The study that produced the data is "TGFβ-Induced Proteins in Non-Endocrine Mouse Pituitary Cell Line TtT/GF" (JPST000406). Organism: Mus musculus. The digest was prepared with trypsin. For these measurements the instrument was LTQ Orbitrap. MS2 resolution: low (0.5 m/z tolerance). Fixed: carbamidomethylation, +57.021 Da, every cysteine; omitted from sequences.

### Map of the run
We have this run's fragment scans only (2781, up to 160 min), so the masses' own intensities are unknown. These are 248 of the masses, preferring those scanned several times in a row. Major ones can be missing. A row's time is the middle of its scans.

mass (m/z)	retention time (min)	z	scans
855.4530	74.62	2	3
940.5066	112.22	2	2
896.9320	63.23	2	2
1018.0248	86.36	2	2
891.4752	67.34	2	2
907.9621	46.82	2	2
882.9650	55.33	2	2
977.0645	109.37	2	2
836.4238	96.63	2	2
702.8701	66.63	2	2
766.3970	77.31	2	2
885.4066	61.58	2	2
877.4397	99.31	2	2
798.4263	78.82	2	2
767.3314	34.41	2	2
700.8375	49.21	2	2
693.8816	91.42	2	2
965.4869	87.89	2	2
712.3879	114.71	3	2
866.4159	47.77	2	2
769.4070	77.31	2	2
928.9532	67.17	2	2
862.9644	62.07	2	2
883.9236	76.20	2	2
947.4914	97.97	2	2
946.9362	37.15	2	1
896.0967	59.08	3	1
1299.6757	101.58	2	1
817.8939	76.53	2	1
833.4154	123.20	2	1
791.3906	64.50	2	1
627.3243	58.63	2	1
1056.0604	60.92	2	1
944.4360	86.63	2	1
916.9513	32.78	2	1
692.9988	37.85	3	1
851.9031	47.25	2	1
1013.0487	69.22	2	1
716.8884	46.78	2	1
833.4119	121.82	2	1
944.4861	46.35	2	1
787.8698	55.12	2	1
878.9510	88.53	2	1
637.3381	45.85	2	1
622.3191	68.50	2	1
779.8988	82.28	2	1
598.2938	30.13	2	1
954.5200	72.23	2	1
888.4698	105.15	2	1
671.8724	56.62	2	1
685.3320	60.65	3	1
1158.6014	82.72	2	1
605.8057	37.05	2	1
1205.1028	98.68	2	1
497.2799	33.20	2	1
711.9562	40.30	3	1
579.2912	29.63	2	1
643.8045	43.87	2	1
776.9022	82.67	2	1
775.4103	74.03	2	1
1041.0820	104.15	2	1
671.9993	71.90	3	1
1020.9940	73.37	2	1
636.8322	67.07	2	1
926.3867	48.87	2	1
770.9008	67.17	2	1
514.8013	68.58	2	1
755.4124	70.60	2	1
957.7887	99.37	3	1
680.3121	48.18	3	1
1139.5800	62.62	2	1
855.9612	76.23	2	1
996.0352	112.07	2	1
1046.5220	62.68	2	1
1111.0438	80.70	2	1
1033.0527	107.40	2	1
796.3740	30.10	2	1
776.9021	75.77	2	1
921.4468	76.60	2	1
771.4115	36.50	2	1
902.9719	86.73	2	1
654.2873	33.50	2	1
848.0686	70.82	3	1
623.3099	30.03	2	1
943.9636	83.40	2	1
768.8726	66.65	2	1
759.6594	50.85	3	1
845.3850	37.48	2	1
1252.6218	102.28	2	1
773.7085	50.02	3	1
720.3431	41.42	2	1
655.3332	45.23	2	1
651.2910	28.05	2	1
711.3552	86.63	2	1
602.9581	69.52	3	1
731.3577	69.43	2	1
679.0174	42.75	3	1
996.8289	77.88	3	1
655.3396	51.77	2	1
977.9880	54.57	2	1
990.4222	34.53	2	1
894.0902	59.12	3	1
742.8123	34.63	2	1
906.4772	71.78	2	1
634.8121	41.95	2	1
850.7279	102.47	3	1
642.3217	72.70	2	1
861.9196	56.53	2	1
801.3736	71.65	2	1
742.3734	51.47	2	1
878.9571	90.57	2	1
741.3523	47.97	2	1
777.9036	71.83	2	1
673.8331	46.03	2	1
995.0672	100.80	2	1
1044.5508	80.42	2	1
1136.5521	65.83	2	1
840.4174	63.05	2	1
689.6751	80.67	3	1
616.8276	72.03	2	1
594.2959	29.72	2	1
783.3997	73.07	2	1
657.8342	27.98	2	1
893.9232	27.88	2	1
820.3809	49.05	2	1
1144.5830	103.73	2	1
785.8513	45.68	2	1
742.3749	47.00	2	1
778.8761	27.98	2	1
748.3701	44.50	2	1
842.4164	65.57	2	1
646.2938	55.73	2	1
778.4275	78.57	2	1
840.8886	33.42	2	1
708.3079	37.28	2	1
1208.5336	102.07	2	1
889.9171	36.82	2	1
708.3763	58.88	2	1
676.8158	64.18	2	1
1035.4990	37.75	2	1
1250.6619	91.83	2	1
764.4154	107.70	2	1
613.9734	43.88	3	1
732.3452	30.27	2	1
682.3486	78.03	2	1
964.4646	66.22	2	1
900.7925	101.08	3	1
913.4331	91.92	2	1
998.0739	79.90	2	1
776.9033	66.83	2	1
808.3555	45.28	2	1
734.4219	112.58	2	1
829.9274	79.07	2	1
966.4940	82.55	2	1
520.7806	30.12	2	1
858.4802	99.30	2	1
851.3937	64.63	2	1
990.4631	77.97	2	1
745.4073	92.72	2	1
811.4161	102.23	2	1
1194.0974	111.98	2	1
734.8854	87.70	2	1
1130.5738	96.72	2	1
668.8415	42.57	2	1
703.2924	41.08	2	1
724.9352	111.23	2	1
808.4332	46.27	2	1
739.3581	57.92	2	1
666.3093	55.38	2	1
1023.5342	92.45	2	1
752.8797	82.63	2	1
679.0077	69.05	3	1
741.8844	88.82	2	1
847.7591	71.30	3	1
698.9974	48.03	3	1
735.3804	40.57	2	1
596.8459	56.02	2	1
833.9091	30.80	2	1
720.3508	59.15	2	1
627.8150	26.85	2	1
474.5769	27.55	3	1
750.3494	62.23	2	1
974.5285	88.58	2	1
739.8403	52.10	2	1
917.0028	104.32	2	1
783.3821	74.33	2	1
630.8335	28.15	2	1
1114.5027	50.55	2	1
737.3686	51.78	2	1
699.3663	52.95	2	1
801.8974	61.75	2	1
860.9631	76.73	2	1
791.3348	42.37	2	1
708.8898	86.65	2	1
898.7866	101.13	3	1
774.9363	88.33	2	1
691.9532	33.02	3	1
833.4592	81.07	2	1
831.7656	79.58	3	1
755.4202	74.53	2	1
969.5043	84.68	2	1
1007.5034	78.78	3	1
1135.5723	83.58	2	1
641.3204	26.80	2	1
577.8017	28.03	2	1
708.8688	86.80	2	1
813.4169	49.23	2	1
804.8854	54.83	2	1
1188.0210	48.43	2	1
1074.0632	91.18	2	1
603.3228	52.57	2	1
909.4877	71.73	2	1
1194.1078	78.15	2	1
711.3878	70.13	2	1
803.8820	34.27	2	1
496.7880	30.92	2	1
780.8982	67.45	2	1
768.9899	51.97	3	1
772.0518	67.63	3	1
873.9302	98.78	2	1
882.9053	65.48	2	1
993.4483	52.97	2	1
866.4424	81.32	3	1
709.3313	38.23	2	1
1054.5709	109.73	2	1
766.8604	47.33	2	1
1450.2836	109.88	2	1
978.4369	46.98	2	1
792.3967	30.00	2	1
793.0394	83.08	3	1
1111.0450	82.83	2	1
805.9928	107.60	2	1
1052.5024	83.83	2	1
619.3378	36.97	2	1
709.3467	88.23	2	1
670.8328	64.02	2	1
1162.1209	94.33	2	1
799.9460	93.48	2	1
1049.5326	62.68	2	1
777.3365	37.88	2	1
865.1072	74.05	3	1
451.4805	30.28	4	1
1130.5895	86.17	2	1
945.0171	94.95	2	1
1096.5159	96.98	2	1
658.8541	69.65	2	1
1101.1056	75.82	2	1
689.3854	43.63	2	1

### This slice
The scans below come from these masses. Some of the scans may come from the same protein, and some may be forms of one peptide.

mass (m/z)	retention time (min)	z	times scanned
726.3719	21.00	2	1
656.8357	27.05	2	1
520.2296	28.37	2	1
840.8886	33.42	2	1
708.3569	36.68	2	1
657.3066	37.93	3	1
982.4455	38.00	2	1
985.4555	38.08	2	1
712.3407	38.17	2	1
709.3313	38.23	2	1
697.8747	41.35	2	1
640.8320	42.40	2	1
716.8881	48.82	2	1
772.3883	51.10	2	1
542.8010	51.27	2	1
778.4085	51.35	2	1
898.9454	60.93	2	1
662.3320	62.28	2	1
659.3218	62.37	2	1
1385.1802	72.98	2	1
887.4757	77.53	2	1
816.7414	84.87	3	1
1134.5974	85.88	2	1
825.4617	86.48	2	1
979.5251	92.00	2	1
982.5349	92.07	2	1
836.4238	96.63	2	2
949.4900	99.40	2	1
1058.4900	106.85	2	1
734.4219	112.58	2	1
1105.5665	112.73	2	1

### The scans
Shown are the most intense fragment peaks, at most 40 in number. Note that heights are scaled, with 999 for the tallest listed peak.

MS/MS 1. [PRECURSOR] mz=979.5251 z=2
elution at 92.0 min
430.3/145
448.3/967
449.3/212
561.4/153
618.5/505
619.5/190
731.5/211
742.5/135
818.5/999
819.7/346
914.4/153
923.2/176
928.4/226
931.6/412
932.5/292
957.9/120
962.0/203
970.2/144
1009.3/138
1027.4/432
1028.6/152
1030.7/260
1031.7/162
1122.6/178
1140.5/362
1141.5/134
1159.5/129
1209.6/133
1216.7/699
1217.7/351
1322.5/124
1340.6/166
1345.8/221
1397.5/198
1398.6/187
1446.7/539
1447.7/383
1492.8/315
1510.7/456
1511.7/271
What it could be:
1) LPSDVTEGEVISLGLPFGK, firm
From: Polypyrimidine tract-binding protein 1 (Ptbp1, P17225)
Peak annotations: y4-H2O = 430.3; y4 = 448.3; y4 isotope = 449.3; y5 = 561.4; y6 = 618.5; y6 isotope = 619.5; y7 = 731.5; b7 = 742.5; y8 = 818.5; y18++ = 923.2; b9 = 928.4; y9 = 931.6; y9 isotope = 932.5; b10-H2O = 1009.3; b10 = 1027.4; b10 isotope = 1028.6; y10 = 1030.7; y10 isotope = 1031.7; b11-H2O = 1122.6; b11 = 1140.5; b11 isotope = 1141.5; y11 = 1159.5; b12-H2O = 1209.6; y12 = 1216.7; y12 isotope = 1217.7; b13 = 1340.6; y13 = 1345.8; b14 = 1397.5; b14 isotope = 1398.6; y14 = 1446.7; y14 isotope = 1447.7; b15-H2O = 1492.8; b15 = 1510.7; b15 isotope = 1511.7

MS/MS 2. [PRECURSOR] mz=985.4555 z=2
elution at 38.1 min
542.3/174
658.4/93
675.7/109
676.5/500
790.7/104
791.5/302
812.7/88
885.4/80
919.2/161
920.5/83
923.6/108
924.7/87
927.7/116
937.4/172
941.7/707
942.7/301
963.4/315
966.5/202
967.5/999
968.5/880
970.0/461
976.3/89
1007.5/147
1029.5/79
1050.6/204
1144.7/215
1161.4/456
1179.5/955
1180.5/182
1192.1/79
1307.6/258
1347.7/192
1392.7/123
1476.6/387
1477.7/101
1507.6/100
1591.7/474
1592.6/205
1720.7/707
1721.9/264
What it could be:
1) SLYVAEYHSEPAEDEK[Label:13C(6)]P, firm
From: Probable ATP-dependent RNA helicase DDX6 (Ddx6, P54823)
Peak annotations: y7 = 791.5; y15++ = 885.4; y8 = 920.5; y16++ = 941.7; b8 = 963.4; precursor-H2O++ = 976.3; y9 = 1007.5; b9 = 1050.6; y10 = 1144.7; b10-H2O = 1161.4; b10 = 1179.5; b10 isotope = 1180.5; y11 = 1307.6; b12 = 1347.7; b13 = 1476.6; b13 isotope = 1477.7; y13 = 1507.6; b14 = 1591.7; b14 isotope = 1592.6; b15 = 1720.7; b15 isotope = 1721.9

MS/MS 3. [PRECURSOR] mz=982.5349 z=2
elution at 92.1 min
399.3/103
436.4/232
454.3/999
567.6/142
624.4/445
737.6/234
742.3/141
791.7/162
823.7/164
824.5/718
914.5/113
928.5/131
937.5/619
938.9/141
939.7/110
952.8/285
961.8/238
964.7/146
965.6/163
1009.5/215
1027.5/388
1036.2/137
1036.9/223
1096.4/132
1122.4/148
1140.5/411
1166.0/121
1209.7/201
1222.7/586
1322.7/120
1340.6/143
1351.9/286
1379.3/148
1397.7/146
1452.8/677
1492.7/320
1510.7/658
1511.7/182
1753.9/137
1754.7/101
Compared with scan 1, the neutral mass is about 6.02 Da heavier. Shared peaks include scan 1's b7, b9, b10, b11, b13, b14 and b15. Moved by the same mass: scan 1's y4 to 454.3, y5 to 567.6, y6 to 624.4, y7 to 737.6, y8 to 824.5.
What it could be:
1) LPSDVTEGEVISLGLPFGK[Label:13C(6)], firm
From: Polypyrimidine tract-binding protein 1 (Ptbp1, P17225)
Peak annotations: y4-H2O = 436.4; y4 = 454.3; y5 = 567.6; y6 = 624.4; y7 = 737.6; b7 = 742.3; y8 = 824.5; b9 = 928.5; y9 = 937.5; b10-H2O = 1009.5; b10 = 1027.5; y10 = 1036.9; b11-H2O = 1122.4; b11 = 1140.5; b12-H2O = 1209.7; y12 = 1222.7; b13-H2O = 1322.7; b13 = 1340.6; y13 = 1351.9; b14 = 1397.7; y14 = 1452.8; b15-H2O = 1492.7; b15 = 1510.7; b15 isotope = 1511.7; y17 = 1753.9

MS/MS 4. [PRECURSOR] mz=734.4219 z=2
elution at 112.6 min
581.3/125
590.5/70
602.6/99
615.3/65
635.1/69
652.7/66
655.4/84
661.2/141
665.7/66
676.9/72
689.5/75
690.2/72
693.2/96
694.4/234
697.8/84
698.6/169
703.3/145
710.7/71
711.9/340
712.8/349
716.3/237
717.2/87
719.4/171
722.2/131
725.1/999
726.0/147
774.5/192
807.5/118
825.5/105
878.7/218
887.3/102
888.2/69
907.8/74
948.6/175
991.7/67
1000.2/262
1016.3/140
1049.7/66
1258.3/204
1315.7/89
What it could be:
1) YAELLAIIEELGK[Label:13C(6)], firm
From: Cyclin-dependent kinase 2-associated protein 1 (Cdk2ap1, O35207)
Peak annotations: y5 = 581.3; b5 = 590.5; b6 = 661.2; y6 = 694.4; precursor-H2O++ = 725.1; b7 = 774.5; y7 = 807.5; y8 = 878.7; b8 = 887.3; b8 isotope = 888.2; y9 = 991.7; b9 = 1016.3; b12 = 1315.7

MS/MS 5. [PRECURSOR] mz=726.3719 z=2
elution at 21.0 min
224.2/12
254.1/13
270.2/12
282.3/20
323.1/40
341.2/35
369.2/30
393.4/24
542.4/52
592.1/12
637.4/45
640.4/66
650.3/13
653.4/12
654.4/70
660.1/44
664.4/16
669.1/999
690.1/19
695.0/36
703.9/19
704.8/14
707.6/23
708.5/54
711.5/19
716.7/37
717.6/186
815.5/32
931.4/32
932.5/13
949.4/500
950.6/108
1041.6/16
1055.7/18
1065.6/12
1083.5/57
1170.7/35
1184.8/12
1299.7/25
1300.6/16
What it could be:
1) DGPVK[Label:13C(6)]PQSPEEEK[Label:13C(6)], firm
From: Zinc transporter SLC39A7 (Slc39a7, Q31125)
Peak annotations: a4 = 341.2; b4 = 369.2; y3-H2O = 393.4; y9++ = 542.4; y5 = 637.4; y11++ = 640.4; y12++ = 669.1; y6-NH3 = 707.6; precursor-H2O++ = 717.6; b8 = 815.5; y8-H2O = 931.4; y8 = 949.4; y8 isotope = 950.6; b10 = 1041.6; y9 = 1083.5; b11 = 1170.7; b12 = 1299.7; b12 isotope = 1300.6

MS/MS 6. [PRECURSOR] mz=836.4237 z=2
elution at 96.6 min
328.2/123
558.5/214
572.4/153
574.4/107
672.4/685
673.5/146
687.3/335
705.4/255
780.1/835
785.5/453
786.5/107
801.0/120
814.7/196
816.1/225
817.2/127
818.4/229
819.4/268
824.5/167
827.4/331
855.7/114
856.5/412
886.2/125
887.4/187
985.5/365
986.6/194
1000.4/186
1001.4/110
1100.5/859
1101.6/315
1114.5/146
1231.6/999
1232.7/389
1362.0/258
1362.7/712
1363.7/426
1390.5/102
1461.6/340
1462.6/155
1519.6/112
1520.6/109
What it could be:
1) LPVMMDEALNYLEK[Label:13C(6)], firm
From: Dolichyl-phosphate beta-glucosyltransferase (Alg5, Q9DB25)
Peak annotations: y4 = 558.5; b5 = 572.4; y5 = 672.4; y5 isotope = 673.5; b6 = 687.3; y13++ = 780.1; y6 = 785.5; y6 isotope = 786.5; precursor-H2O++ = 827.4; y7 = 856.5; b8 = 887.4; y8 = 985.5; y8 isotope = 986.6; b9 = 1000.4; b9 isotope = 1001.4; y9 = 1100.5; y9 isotope = 1101.6; b10 = 1114.5; y10 = 1231.6; y10 isotope = 1232.7; y11 = 1362.7; y11 isotope = 1363.7; b12 = 1390.5; y12 = 1461.6; y12 isotope = 1462.6; b13 = 1519.6; b13 isotope = 1520.6

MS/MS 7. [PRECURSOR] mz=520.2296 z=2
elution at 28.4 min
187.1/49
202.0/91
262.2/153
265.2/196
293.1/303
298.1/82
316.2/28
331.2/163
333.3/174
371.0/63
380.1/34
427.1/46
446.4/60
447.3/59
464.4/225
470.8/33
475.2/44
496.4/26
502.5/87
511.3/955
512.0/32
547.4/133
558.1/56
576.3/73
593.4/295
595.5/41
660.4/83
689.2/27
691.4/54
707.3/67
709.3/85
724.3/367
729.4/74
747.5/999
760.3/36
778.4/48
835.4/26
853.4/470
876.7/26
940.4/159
What it could be:
1) VSEMEMASR, firm
From: Fibulin-2 (Fbln2, P37889)
Peak annotations: b2 = 187.1; y2 = 262.2; b3-H2O = 298.1; b3 = 316.2; y3 = 333.3; y4-H2O = 446.4; y4 = 464.4; y8++ = 470.8; precursor-H2O++ = 511.3; y5 = 593.4; y6 = 724.3; b7-H2O = 760.3; b7 = 778.4; y7-H2O = 835.4; y7 = 853.4; y8 = 940.4

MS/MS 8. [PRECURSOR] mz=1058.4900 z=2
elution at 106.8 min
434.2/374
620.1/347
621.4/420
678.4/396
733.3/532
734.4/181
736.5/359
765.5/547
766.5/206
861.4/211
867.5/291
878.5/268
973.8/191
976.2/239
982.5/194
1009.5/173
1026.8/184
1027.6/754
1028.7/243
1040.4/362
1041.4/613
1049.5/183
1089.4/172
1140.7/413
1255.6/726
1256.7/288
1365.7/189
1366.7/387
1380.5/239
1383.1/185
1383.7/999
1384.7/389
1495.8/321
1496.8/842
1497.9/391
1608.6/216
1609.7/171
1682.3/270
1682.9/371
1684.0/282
What it could be:
1) CCLWIQDLCMDLQNLK[Label:13C(6)], firm
From: Adenylosuccinate lyase (Adsl, P54822)
Peak annotations: b3 = 434.2; b4 = 620.1; y5 = 621.4; b5 = 733.3; b5 isotope = 734.4; y6 = 736.5; b6 = 861.4; y7 = 867.5; y8-H2O = 1009.5; y8 = 1027.6; y8 isotope = 1028.7; precursor-H2O++ = 1049.5; b8 = 1089.4; y9 = 1140.7; y10 = 1255.6; y10 isotope = 1256.7; y11-H2O = 1365.7; y11-NH3 = 1366.7; b10 = 1380.5; y11 = 1383.7; y11 isotope = 1384.7; y12 = 1496.8; y12 isotope = 1497.9; b12 = 1608.6; b12 isotope = 1609.7; y13 = 1682.9; y13 isotope = 1684.0

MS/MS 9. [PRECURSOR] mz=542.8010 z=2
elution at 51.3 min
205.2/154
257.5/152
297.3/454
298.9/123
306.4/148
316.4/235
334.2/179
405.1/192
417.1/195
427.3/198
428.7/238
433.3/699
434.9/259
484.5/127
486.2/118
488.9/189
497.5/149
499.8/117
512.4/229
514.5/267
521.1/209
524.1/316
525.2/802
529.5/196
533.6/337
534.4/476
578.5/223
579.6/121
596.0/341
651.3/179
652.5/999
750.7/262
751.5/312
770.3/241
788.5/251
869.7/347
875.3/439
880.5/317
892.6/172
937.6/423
What it could be:
1) FGEVLEISGK[Label:13C(6)], firm
From: Phosducin-like protein 3 (Pdcl3, Q8BVF2)
Peak annotations: b2 = 205.2; y3 = 297.3; b3 = 334.2; b4 = 433.3; precursor-H2O++ = 533.6; y6 = 652.5; y7 = 751.5; b7 = 788.5; y8 = 880.5; y9 = 937.6

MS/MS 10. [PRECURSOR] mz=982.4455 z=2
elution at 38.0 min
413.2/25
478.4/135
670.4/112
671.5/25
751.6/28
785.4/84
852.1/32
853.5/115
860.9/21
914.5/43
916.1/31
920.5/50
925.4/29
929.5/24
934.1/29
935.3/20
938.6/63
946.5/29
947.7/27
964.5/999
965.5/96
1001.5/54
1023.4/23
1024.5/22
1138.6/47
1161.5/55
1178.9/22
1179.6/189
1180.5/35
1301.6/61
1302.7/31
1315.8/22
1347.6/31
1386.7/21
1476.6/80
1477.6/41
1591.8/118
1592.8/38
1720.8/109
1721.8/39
Relative to scan 2, the neutral mass is about 6.02 Da lighter. Shared peaks include scan 2's b10, b12, b13, b14 and b15. Moved by the same mass: that scan's y7 to 785.4, y8 to 914.5, y9 to 1001.5, y10 to 1138.6, y11 to 1301.6.
What it could be:
1) SLYVAEYHSEPAEDEKP, firm
From: Probable ATP-dependent RNA helicase DDX6 (Ddx6, P54823)
Peak annotations: y6-H2O = 670.4; y6-H2O isotope = 671.5; y13++ = 751.6; y7 = 785.4; b15++ = 860.9; y8 = 914.5; b8-NH3 = 946.5; y9 = 1001.5; y10 = 1138.6; b10-H2O = 1161.5; b10 = 1179.6; b10 isotope = 1180.5; y11 = 1301.6; y11 isotope = 1302.7; b12 = 1347.6; b13 = 1476.6; b13 isotope = 1477.6; b14 = 1591.8; b14 isotope = 1592.8; b15 = 1720.8; b15 isotope = 1721.8

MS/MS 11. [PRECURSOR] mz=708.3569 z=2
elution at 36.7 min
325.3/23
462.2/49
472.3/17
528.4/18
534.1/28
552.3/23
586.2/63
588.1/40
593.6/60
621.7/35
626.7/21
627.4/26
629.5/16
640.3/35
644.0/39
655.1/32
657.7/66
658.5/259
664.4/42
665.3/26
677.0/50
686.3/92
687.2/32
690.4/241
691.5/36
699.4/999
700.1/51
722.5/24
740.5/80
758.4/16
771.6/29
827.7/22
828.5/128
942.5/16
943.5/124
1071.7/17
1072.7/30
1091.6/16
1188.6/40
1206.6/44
What it could be:
1) ETLEDGLPVHDGK[Label:13C(6)], firm
From: Heme oxygenase 2 (Hmox2, O70252)
Peak annotations: y3 = 325.3; y4 = 462.2; b5 = 588.1; y11++ = 593.6; b6-H2O = 627.4; y6-H2O = 640.3; y12++ = 644.0; y6 = 658.5; precursor-H2O++ = 699.4; b7-H2O = 740.5; b7 = 758.4; y7 = 771.6; y8 = 828.5; y9 = 943.5; y10 = 1072.7; b10 = 1091.6; b11-H2O = 1188.6; b11 = 1206.6

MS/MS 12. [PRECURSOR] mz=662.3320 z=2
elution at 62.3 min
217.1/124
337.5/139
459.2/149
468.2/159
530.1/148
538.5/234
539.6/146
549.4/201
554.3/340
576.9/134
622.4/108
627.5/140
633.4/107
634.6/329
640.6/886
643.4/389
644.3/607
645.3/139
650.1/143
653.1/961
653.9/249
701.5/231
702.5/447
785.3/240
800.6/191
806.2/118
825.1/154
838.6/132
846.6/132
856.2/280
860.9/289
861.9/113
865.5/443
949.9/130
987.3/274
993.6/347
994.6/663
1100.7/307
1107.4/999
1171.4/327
What it could be:
1) SEIEYYAMLAK[Label:13C(6)], firm
From: Large ribosomal subunit protein eL30 (Rpl30, P62889)
Peak annotations: b2 = 217.1; b4 = 459.2; y4 = 468.2; y9++ = 554.3; b5 = 622.4; precursor-H2O++ = 653.1; y6 = 702.5; b6 = 785.3; b7 = 856.2; y7 = 865.5; b8 = 987.3; y8 = 994.6; b9 = 1100.7; y9 = 1107.4; b10 = 1171.4

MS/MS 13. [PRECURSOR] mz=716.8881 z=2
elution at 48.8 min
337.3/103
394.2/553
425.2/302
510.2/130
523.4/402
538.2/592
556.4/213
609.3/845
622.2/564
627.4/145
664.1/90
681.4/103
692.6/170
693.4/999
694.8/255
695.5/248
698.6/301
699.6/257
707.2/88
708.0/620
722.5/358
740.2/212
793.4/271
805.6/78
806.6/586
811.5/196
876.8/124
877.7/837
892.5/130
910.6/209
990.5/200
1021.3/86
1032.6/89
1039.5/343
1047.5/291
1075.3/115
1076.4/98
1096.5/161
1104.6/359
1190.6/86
What it could be:
1) EAGAGGLAIAVEGPSK[Label:13C(6)], firm
From: Filamin-A (Flna, Q8BTM8)
Peak annotations: y3 = 337.3; y4 = 394.2; b6-H2O = 425.2; y5 = 523.4; b7-H2O = 538.2; b7 = 556.4; b8-H2O = 609.3; y6 = 622.2; b8 = 627.4; y7 = 693.4; precursor-H2O++ = 708.0; b9-H2O = 722.5; b9 = 740.2; b10-H2O = 793.4; y8 = 806.6; b10 = 811.5; y9 = 877.7; b11-H2O = 892.5; b11 = 910.6; y10 = 990.5; b12 = 1039.5; y11 = 1047.5; b13 = 1096.5; y12 = 1104.6

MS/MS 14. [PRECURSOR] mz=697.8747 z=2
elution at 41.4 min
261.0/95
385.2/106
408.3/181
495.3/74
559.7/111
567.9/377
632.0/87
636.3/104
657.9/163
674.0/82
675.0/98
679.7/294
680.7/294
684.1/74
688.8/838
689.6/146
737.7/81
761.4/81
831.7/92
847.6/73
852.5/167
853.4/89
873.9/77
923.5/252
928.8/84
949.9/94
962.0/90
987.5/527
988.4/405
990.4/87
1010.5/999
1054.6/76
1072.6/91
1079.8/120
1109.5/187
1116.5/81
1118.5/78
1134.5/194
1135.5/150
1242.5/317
What it could be:
1) TALVSADGEEVAVK[Label:13C(6)], firm
From: Lamin-B2 (Lmnb2, P21619)
Peak annotations: b4 = 385.2; precursor-H2O++ = 688.8; y8 = 852.5; y8 isotope = 853.4; y9 = 923.5; y10 = 1010.5; b11-H2O = 1054.6; b11 = 1072.6; y11 = 1109.5; b13 = 1242.5

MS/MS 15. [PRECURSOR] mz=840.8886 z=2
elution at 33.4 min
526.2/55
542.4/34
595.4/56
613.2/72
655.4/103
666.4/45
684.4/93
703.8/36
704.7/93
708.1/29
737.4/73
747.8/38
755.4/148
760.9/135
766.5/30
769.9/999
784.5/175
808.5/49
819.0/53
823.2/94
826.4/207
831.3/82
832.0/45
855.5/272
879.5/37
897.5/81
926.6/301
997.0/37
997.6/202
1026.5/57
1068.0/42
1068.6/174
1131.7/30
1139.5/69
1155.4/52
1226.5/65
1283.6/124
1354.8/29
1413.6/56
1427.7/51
What it could be:
1) AAPSAGSAAAAAEEEESR[Label:13C(6)], firm
From: U3 small nucleolar RNA-associated protein 18 homolog (Utp18, Q5SSI6)
Peak annotations: y4 = 526.2; b7 = 542.4; b8-H2O = 595.4; b8 = 613.2; y5 = 655.4; b9-H2O = 666.4; b9 = 684.4; b10-H2O = 737.4; b10 = 755.4; y16-H2O++ = 760.9; y16++ = 769.9; y6 = 784.5; b11-H2O = 808.5; b11 = 826.4; precursor-H2O++ = 832.0; y7 = 855.5; b12-H2O = 879.5; b12 = 897.5; y8 = 926.6; y9 = 997.6; b13 = 1026.5; y10 = 1068.6; y11 = 1139.5; b14 = 1155.4; y12 = 1226.5; y13 = 1283.6; y14 = 1354.8; b16 = 1413.6

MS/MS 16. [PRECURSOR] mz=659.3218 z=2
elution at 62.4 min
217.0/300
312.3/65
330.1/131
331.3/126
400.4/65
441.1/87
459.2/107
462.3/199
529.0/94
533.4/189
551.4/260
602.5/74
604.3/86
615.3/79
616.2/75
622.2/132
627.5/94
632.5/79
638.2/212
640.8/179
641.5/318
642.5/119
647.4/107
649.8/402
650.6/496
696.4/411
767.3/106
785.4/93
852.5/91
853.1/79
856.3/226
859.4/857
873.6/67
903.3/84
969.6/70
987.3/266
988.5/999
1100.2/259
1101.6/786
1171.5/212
Relative to scan 12, the neutral mass is about 6.02 Da lighter. The peaks in common include that scan's b2, b4, b5, b6, b7, b8, b9 and b10. Shifted by that mass: that scan's y4 to 462.3, y6 to 696.4, y7 to 859.4, y8 to 988.5, y9 to 1101.6.
What it could be:
1) SEIEYYAMLAK, firm
From: Large ribosomal subunit protein eL30 (Rpl30, P62889)
Peak annotations: b2 = 217.0; b3-H2O = 312.3; b3 = 330.1; y3 = 331.3; b4-H2O = 441.1; b4 = 459.2; y4 = 462.3; y5 = 533.4; y9++ = 551.4; b5-H2O = 604.3; b5 = 622.2; precursor-H2O++ = 650.6; y6 = 696.4; b6-H2O = 767.3; b6 = 785.4; b7 = 856.3; y7 = 859.4; b8-H2O = 969.6; b8 = 987.3; y8 = 988.5; b9 = 1100.2; y9 = 1101.6; b10 = 1171.5

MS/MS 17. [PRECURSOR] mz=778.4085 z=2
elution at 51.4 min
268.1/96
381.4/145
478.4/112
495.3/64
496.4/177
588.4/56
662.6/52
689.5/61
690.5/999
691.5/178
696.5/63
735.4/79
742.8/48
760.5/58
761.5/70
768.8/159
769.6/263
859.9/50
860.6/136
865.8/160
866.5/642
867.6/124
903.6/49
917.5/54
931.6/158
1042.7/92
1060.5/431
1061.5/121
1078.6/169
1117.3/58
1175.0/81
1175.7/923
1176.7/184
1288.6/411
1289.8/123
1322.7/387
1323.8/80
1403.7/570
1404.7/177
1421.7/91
What it could be:
1) AR[Label:13C(6)]PFPDGLAEDIDK[Label:13C(6)], firm
From: Elongation factor 2 (Eef2, P58252)
Peak annotations: y2 = 268.1; y3 = 381.4; b4 = 478.4; y4 = 496.4; b11++ = 588.4; b6 = 690.5; b6 isotope = 691.5; y6 = 696.5; y13++ = 742.8; precursor-H2O++ = 769.6; b8 = 860.6; y8 = 866.5; y8 isotope = 867.6; a9 = 903.6; b9 = 931.6; b10-H2O = 1042.7; b10 = 1060.5; b10 isotope = 1061.5; y10 = 1078.6; b11 = 1175.7; b11 isotope = 1176.7; b12 = 1288.6; b12 isotope = 1289.8; y12 = 1322.7; y12 isotope = 1323.8; b13 = 1403.7; b13 isotope = 1404.7

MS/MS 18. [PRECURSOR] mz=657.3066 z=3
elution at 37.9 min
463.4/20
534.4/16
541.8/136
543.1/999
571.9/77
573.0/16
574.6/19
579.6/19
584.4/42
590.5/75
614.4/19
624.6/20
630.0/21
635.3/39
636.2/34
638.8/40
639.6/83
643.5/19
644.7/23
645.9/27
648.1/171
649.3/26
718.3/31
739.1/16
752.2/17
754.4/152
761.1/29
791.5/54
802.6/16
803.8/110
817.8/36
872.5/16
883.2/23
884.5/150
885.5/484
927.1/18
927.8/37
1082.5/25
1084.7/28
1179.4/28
The same neutral mass as scan 2, at another charge and at about the same time. Recurring here: that scan's b10, y7 and y15++.
What it could be:
1) SLYVAEYHSEPAEDEK[Label:13C(6)]P, firm
From: Probable ATP-dependent RNA helicase DDX6 (Ddx6, P54823)
Peak annotations: b10++ = 590.5; b11-H2O++ = 630.0; a6 = 635.3; b11++ = 638.8; y13++ = 754.4; y7 = 791.5; y14++ = 803.8; y15++ = 885.5; b16++ = 927.8; b10 = 1179.4

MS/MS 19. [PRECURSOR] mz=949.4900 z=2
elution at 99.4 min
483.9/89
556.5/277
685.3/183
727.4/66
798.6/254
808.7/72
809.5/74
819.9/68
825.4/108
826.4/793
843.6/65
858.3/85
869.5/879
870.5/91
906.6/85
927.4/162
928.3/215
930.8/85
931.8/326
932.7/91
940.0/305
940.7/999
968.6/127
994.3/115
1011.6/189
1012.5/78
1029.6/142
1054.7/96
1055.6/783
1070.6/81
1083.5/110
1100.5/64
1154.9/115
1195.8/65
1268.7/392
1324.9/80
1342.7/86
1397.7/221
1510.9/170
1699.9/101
What it could be:
1) QMQLENVSVALEFLDR[Label:13C(6)], firm
From: Filamin-A (Flna, Q8BTM8)
Peak annotations: y4 = 556.5; y5 = 685.3; b6-NH3 = 727.4; y6 = 798.6; y14++ = 819.9; b7-H2O = 825.4; b7-NH3 = 826.4; b7 = 843.6; y7 = 869.5; y7 isotope = 870.5; precursor-H2O++ = 940.7; y8 = 968.6; b9-H2O = 1011.6; b9 = 1029.6; y9 = 1055.6; b10-NH3 = 1083.5; b10 = 1100.5; y10 = 1154.9; b11-H2O = 1195.8; y11 = 1268.7; b12 = 1342.7; y12 = 1397.7; y13 = 1510.9; b15-H2O = 1699.9

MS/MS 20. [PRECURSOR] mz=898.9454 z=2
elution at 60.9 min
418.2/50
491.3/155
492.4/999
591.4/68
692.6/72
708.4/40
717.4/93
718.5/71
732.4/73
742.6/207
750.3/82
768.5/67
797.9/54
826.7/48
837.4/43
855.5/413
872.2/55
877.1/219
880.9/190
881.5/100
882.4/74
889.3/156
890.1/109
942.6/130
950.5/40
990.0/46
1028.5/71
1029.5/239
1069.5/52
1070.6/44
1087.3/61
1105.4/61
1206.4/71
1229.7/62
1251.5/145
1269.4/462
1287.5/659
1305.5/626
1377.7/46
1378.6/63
What it could be:
1) TTYDSSLSSYTVPLEK[Label:13C(6)], firm
From: Ataxin-2-like protein (Atxn2l, Q7TQH0)
Peak annotations: y4 = 492.4; y5 = 591.4; y6 = 692.6; b7-H2O = 750.3; b7 = 768.5; y14++ = 797.9; b8-H2O = 837.4; y7 = 855.5; y8 = 942.6; y9 = 1029.5; b10-H2O = 1087.3; b10 = 1105.4; b11 = 1206.4; y11 = 1229.7; b12-H2O = 1287.5; b12 = 1305.5

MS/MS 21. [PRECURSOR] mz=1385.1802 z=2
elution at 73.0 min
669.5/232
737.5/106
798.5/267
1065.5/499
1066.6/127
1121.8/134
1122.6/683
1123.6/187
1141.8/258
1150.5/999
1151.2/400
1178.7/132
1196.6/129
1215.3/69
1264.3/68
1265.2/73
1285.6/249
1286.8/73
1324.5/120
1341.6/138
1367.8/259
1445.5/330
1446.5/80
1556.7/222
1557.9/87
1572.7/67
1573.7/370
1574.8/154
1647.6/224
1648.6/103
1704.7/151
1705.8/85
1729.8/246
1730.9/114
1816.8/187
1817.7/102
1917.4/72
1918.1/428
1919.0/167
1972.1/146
What it could be:
1) LQVEPAVDTSGVQCYGPGIEGQGVFR[Label:13C(6)], firm
From: Filamin-A (Flna, Q8BTM8)
Peak annotations: y6 = 669.5; b7 = 737.5; y7 = 798.5; y10 = 1065.5; y11 = 1122.6; y11 isotope = 1123.6; y22++ = 1150.5; b12-H2O = 1178.7; b12 = 1196.6; y23++ = 1215.3; y24++ = 1264.3; y12 = 1285.6; y12 isotope = 1286.8; b13 = 1324.5; y13 = 1445.5; y13 isotope = 1446.5; y14-NH3 = 1556.7; y14-NH3 isotope = 1557.9; y14 = 1573.7; y14 isotope = 1574.8; b15 = 1647.6; b15 isotope = 1648.6; b16 = 1704.7; b16 isotope = 1705.8; y16 = 1729.8; y16 isotope = 1730.9; y17 = 1816.8; y17 isotope = 1817.7; y18 = 1918.1; y18 isotope = 1919.0; b19 = 1972.1

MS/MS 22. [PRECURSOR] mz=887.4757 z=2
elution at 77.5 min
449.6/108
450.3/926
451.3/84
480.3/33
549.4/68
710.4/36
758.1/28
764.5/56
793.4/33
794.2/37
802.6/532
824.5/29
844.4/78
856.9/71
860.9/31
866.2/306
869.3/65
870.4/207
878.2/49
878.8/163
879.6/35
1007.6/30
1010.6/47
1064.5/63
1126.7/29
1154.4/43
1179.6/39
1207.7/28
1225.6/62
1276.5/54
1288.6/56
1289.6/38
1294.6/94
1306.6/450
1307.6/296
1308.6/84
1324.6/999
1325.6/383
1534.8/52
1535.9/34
What it could be:
1) GLPLVDDGGWNTVPISK[Label:13C(6)], firm
From: Eukaryotic translation initiation factor 4 gamma 1 (Eif4g1, Q6NZJ6)
Peak annotations: y4 = 450.3; y4 isotope = 451.3; b5 = 480.3; y5 = 549.4; b7 = 710.4; y7 = 764.5; y15-H2O++ = 793.4; y15++ = 802.6; b9 = 824.5; y9 = 1007.6; b10 = 1010.6; y10 = 1064.5; y11 = 1179.6; b12-H2O = 1207.7; b12 = 1225.6; y12 = 1294.6; b13-H2O = 1306.6; b13 = 1324.6; b13 isotope = 1325.6; b15 = 1534.8; b15 isotope = 1535.9

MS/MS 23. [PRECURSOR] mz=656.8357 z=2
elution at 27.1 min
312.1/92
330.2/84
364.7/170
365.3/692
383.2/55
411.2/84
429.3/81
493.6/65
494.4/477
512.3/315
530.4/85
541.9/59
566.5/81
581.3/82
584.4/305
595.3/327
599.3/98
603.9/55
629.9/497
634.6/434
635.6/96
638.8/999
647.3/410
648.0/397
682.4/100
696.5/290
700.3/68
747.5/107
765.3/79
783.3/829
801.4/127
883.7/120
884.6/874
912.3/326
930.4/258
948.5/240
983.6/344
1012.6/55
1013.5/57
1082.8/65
What it could be:
1) ETVVTSTTEPSR[Label:13C(6)], firm
From: Glucosidase 2 subunit beta (Prkcsh, O08795)
Peak annotations: b3-H2O = 312.1; b3 = 330.2; y3 = 365.3; y7-H2O++ = 383.2; b4-H2O = 411.2; b4 = 429.3; y4 = 494.4; b5-H2O = 512.3; b5 = 530.4; y10++ = 541.9; y5 = 595.3; b6-H2O = 599.3; precursor-H2O++ = 648.0; y6 = 696.5; y7 = 783.3; b8-H2O = 801.4; y8 = 884.6; b9 = 948.5; y9 = 983.6; y10 = 1082.8

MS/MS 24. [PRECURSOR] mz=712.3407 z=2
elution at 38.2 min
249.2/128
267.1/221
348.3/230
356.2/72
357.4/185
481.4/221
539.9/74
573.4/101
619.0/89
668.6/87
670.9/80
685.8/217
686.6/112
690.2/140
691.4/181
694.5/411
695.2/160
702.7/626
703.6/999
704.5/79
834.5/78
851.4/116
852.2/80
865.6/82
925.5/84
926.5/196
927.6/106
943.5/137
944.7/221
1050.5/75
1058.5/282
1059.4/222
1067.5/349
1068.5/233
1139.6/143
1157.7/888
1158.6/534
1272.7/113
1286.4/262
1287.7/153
What it could be:
1) HEVDQELTDGFK[Label:13C(6)], firm
From: Torsin-1A-interacting protein 1 (Tor1aip1, Q921T2)
Peak annotations: b2-H2O = 249.2; b2 = 267.1; b3-H2O = 348.3; y3 = 357.4; b4 = 481.4; y5 = 573.4; precursor-H2O++ = 703.6; b7-NH3 = 834.5; b7 = 851.4; b7 isotope = 852.2; y8-H2O = 925.5; y8-NH3 = 926.5; y8-NH3 isotope = 927.6; y8 = 943.5; b9-NH3 = 1050.5; y9 = 1058.5; y9 isotope = 1059.4; b9 = 1067.5; b9 isotope = 1068.5; y10-H2O = 1139.6; y10 = 1157.7; y10 isotope = 1158.6; y11 = 1286.4

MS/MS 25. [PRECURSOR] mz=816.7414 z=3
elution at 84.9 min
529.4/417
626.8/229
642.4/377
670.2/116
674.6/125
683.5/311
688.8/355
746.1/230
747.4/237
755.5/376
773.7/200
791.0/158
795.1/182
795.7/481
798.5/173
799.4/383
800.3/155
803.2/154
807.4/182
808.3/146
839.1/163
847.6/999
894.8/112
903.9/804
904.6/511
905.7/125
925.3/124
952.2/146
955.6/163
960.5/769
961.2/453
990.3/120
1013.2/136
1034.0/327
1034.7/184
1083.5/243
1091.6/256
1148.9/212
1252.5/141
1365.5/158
What it could be:
1) IDQLECDHQLIQEALIFDNK[Label:13C(6)], firm
From: Alpha-actinin-1 (Actn1, Q7TPR4)
Peak annotations: y4 = 529.4; b10++ = 626.8; y5 = 642.4; b11-H2O++ = 674.6; b11++ = 683.5; b12++ = 747.4; y6 = 755.5; b14++ = 847.6; b15++ = 903.9; y15++ = 925.3; y8 = 955.6; b16++ = 960.5; y16++ = 990.3; b17++ = 1034.0; b18++ = 1091.6; b19++ = 1148.9

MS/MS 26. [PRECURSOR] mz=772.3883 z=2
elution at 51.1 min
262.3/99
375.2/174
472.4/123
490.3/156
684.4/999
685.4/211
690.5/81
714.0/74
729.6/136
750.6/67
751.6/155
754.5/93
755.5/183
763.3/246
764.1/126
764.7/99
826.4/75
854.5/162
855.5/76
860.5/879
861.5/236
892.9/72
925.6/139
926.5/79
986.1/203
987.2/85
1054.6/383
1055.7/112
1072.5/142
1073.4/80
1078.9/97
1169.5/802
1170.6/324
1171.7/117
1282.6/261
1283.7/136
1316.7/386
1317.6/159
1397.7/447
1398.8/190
What it could be:
1) ARPFPDGLAEDIDK, firm
From: Elongation factor 2 (Eef2, P58252)
Peak annotations: y2 = 262.3; y3 = 375.2; b4 = 472.4; y4 = 490.3; b6 = 684.4; b6 isotope = 685.4; y6 = 690.5; precursor-H2O++ = 763.3; a8 = 826.4; b8 = 854.5; b8 isotope = 855.5; y8 = 860.5; y8 isotope = 861.5; b9 = 925.6; b9 isotope = 926.5; b10 = 1054.6; b10 isotope = 1055.7; y10 = 1072.5; y10 isotope = 1073.4; b11 = 1169.5; b11 isotope = 1170.6; b12 = 1282.6; b12 isotope = 1283.7; y12 = 1316.7; y12 isotope = 1317.6; b13 = 1397.7; b13 isotope = 1398.8

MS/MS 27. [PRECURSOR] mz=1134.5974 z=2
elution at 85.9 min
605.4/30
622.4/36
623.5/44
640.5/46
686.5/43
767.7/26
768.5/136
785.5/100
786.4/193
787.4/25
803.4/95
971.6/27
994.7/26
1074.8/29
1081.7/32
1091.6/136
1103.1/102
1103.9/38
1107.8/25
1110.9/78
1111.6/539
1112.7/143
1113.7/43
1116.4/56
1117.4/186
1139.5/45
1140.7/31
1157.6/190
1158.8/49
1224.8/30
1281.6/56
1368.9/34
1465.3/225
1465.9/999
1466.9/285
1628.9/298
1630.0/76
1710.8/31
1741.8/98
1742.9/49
What it could be:
1) NLVTVLYPSGIPDDQLQAYR[Label:13C(6)], good
From: Ufm1-specific protease 2 (Ufsp2, Q99K23)
Peak annotations: b6-H2O = 622.4; b6-NH3 = 623.5; b6 = 640.5; b7-H2O = 785.5; b7-NH3 = 786.4; b7-NH3 isotope = 787.4; b7 = 803.4; y17++ = 971.6; y9 = 1111.6; y9 isotope = 1112.7; b11-H2O = 1139.5; b11 = 1157.6; b11 isotope = 1158.8; y10 = 1224.8; y11 = 1281.6; y12 = 1368.9; y13 = 1465.9; y13 isotope = 1466.9; y14 = 1628.9; y14 isotope = 1630.0; y15 = 1741.8; y15 isotope = 1742.9

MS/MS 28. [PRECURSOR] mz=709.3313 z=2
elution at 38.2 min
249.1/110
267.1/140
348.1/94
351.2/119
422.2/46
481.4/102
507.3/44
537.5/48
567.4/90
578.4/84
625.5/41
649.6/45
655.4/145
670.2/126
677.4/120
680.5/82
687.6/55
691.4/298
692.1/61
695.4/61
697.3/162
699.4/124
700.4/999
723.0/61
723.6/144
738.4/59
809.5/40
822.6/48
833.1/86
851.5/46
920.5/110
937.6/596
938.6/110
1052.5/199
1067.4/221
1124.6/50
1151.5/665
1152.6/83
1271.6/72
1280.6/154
Relative to scan 24, the neutral mass is about 6.02 Da lighter. Shared peaks include scan 24's b2, b4, b7 and b9. Moved by the same mass: scan 24's y3 to 351.2, y5 to 567.4, y8 to 937.6, y9 to 1052.5, y10 to 1151.5.
What it could be:
1) HEVDQELTDGFK, firm
From: Torsin-1A-interacting protein 1 (Tor1aip1, Q921T2)
Peak annotations: b2-H2O = 249.1; b2 = 267.1; b3-H2O = 348.1; y3 = 351.2; b4 = 481.4; y5 = 567.4; y6 = 680.5; precursor-H2O++ = 700.4; b6 = 738.4; y7 = 809.5; b7 = 851.5; y8-NH3 = 920.5; y8 = 937.6; y8 isotope = 938.6; y9 = 1052.5; b9 = 1067.4; b10 = 1124.6; y10 = 1151.5; y10 isotope = 1152.6; b11 = 1271.6; y11 = 1280.6

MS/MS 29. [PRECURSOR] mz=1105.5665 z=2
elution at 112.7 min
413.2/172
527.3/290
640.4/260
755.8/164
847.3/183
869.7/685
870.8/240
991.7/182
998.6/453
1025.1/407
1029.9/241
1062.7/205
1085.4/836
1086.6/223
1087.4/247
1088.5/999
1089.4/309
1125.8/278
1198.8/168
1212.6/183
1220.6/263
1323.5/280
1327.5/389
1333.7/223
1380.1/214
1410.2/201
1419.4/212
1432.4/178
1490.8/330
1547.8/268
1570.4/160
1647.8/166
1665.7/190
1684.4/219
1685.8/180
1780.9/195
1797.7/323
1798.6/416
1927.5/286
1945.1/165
What it could be:
1) STAISLFYELSENDLNFIK[Label:13C(6)], firm
From: Elongation factor 2 (Eef2, P58252)
Peak annotations: y3 = 413.2; y4 = 527.3; y5 = 640.4; y7 = 869.7; y7 isotope = 870.8; y8 = 998.6; y9 = 1085.4; y9 isotope = 1086.6; b10 = 1125.8; y10 = 1198.8; b11 = 1212.6; b12-H2O = 1323.5; y11 = 1327.5; y12 = 1490.8; b15-H2O = 1665.7; b16-NH3 = 1780.9; b16 = 1797.7; b16 isotope = 1798.6; b17 = 1945.1

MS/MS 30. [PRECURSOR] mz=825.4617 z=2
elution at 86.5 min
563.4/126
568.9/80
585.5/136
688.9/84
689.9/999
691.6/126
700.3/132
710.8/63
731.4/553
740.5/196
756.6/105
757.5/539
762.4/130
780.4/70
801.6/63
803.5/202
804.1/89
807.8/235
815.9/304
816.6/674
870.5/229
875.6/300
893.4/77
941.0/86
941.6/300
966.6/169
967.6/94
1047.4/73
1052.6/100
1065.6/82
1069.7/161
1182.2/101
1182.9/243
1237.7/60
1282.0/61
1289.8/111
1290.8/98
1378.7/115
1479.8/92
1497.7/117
What it could be:
1) LGTPVLQALGDGDFIK[Label:13C(6)], firm
From: Phosphoenolpyruvate carboxykinase [GTP], mitochondrial (Pck2, Q8BH04)
Peak annotations: b6-H2O = 563.4; y5 = 585.5; y13++ = 689.9; b7-H2O = 691.6; y6 = 700.3; y14-H2O++ = 731.4; y14++ or y7-NH3 = 740.5; y7 = 757.5; b8-H2O = 762.4; b8 = 780.4; precursor-H2O++ = 816.6; y8 = 870.5; b9-H2O = 875.6; b9 = 893.4; y9 = 941.6; b11-H2O = 1047.4; y10-NH3 = 1052.6; b11 = 1065.6; y10 = 1069.7; y11 = 1182.9; b13 = 1237.7; y12 = 1282.0; y13 = 1378.7; y14 or b15-H2O = 1479.8; b15 = 1497.7

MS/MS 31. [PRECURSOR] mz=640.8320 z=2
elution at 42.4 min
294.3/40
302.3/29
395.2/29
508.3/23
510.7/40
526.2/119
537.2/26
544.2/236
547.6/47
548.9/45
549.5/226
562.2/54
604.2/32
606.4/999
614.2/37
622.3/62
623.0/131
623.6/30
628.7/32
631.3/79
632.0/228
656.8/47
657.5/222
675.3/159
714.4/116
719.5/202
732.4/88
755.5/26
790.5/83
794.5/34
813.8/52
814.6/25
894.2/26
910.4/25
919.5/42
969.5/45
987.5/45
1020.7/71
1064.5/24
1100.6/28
What it could be:
1) EMTEALGPGTIR[Label:13C(6)], firm
From: Major vault protein (Mvp, Q9EQK5)
Peak annotations: y2 = 294.3; y3 = 395.2; b5-H2O = 544.2; y5 = 549.5; b5 = 562.2; y6 = 606.4; precursor-H2O++ = 632.0; b6-H2O = 657.5; b6 = 675.3; b7-H2O = 714.4; y7 = 719.5; b7 = 732.4; y8 = 790.5; y9 = 919.5; b10-H2O = 969.5; b10 = 987.5; y10 = 1020.7; b11 = 1100.6

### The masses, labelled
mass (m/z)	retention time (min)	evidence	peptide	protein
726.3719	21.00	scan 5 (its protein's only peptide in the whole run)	DGPVK[Label:13C(6)]PQSPEEEK[Label:13C(6)]	Slc39a7 (rests on one peptide)
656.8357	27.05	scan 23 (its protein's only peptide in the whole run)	ETVVTSTTEPSR[Label:13C(6)]	Prkcsh (rests on one peptide)
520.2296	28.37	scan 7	VSEMEMASR	Fbln2
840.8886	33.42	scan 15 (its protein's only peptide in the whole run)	AAPSAGSAAAAAEEEESR[Label:13C(6)]	Utp18 (rests on one peptide)
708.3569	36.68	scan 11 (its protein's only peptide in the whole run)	ETLEDGLPVHDGK[Label:13C(6)]	Hmox2 (rests on one peptide)
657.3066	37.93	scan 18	SLYVAEYHSEPAEDEK[Label:13C(6)]P	Ddx6
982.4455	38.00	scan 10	SLYVAEYHSEPAEDEKP	Ddx6
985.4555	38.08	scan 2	SLYVAEYHSEPAEDEK[Label:13C(6)]P	Ddx6
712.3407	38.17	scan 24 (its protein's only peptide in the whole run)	HEVDQELTDGFK[Label:13C(6)]	Tor1aip1 (rests on one peptide)
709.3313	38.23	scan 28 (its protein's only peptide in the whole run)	HEVDQELTDGFK	Tor1aip1 (rests on one peptide)
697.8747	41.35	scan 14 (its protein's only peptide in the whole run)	TALVSADGEEVAVK[Label:13C(6)]	Lmnb2 (rests on one peptide)
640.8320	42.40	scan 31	EMTEALGPGTIR[Label:13C(6)]	Mvp
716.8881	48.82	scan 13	EAGAGGLAIAVEGPSK[Label:13C(6)]	Flna
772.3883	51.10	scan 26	ARPFPDGLAEDIDK	Eef2
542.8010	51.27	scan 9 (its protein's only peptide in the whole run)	FGEVLEISGK[Label:13C(6)]	Pdcl3 (rests on one peptide)
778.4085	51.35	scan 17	AR[Label:13C(6)]PFPDGLAEDIDK[Label:13C(6)]	Eef2
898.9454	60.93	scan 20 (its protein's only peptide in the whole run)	TTYDSSLSSYTVPLEK[Label:13C(6)]	Atxn2l (rests on one peptide)
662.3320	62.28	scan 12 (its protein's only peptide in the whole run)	SEIEYYAMLAK[Label:13C(6)]	Rpl30 (rests on one peptide)
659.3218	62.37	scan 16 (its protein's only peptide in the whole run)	SEIEYYAMLAK	Rpl30 (rests on one peptide)
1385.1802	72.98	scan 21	LQVEPAVDTSGVQCYGPGIEGQGVFR[Label:13C(6)]	Flna
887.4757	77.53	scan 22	GLPLVDDGGWNTVPISK[Label:13C(6)]	Eif4g1
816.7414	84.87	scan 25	IDQLECDHQLIQEALIFDNK[Label:13C(6)]	Actn1
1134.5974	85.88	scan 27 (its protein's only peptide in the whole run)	NLVTVLYPSGIPDDQLQAYR[Label:13C(6)]	Ufsp2 (rests on one peptide)
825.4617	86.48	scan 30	LGTPVLQALGDGDFIK[Label:13C(6)]	Pck2
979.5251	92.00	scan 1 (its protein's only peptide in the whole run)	LPSDVTEGEVISLGLPFGK	Ptbp1 (rests on one peptide)
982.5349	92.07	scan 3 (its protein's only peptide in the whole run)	LPSDVTEGEVISLGLPFGK[Label:13C(6)]	Ptbp1 (rests on one peptide)
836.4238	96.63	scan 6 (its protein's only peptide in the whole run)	LPVMMDEALNYLEK[Label:13C(6)]	Alg5 (rests on one peptide)
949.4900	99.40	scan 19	QMQLENVSVALEFLDR[Label:13C(6)]	Flna
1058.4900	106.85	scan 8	CCLWIQDLCMDLQNLK[Label:13C(6)]	Adsl
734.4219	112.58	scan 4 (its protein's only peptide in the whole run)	YAELLAIIEELGK[Label:13C(6)]	Cdk2ap1 (rests on one peptide)
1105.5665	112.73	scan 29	STAISLFYELSENDLNFIK[Label:13C(6)]	Eef2

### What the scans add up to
- Scans 13, 19 and 21: 3 peptides of Filamin-A (Flna, Q8BTM8). These scans cover residues 101-116, 1247-1272 and 2265-2280 of its 2647 residues.
- Scans 17, 26 and 29: 2 peptides of Elongation factor 2 (Eef2, P58252). These scans cover residues 72-90 and 606-619 of its 858 residues.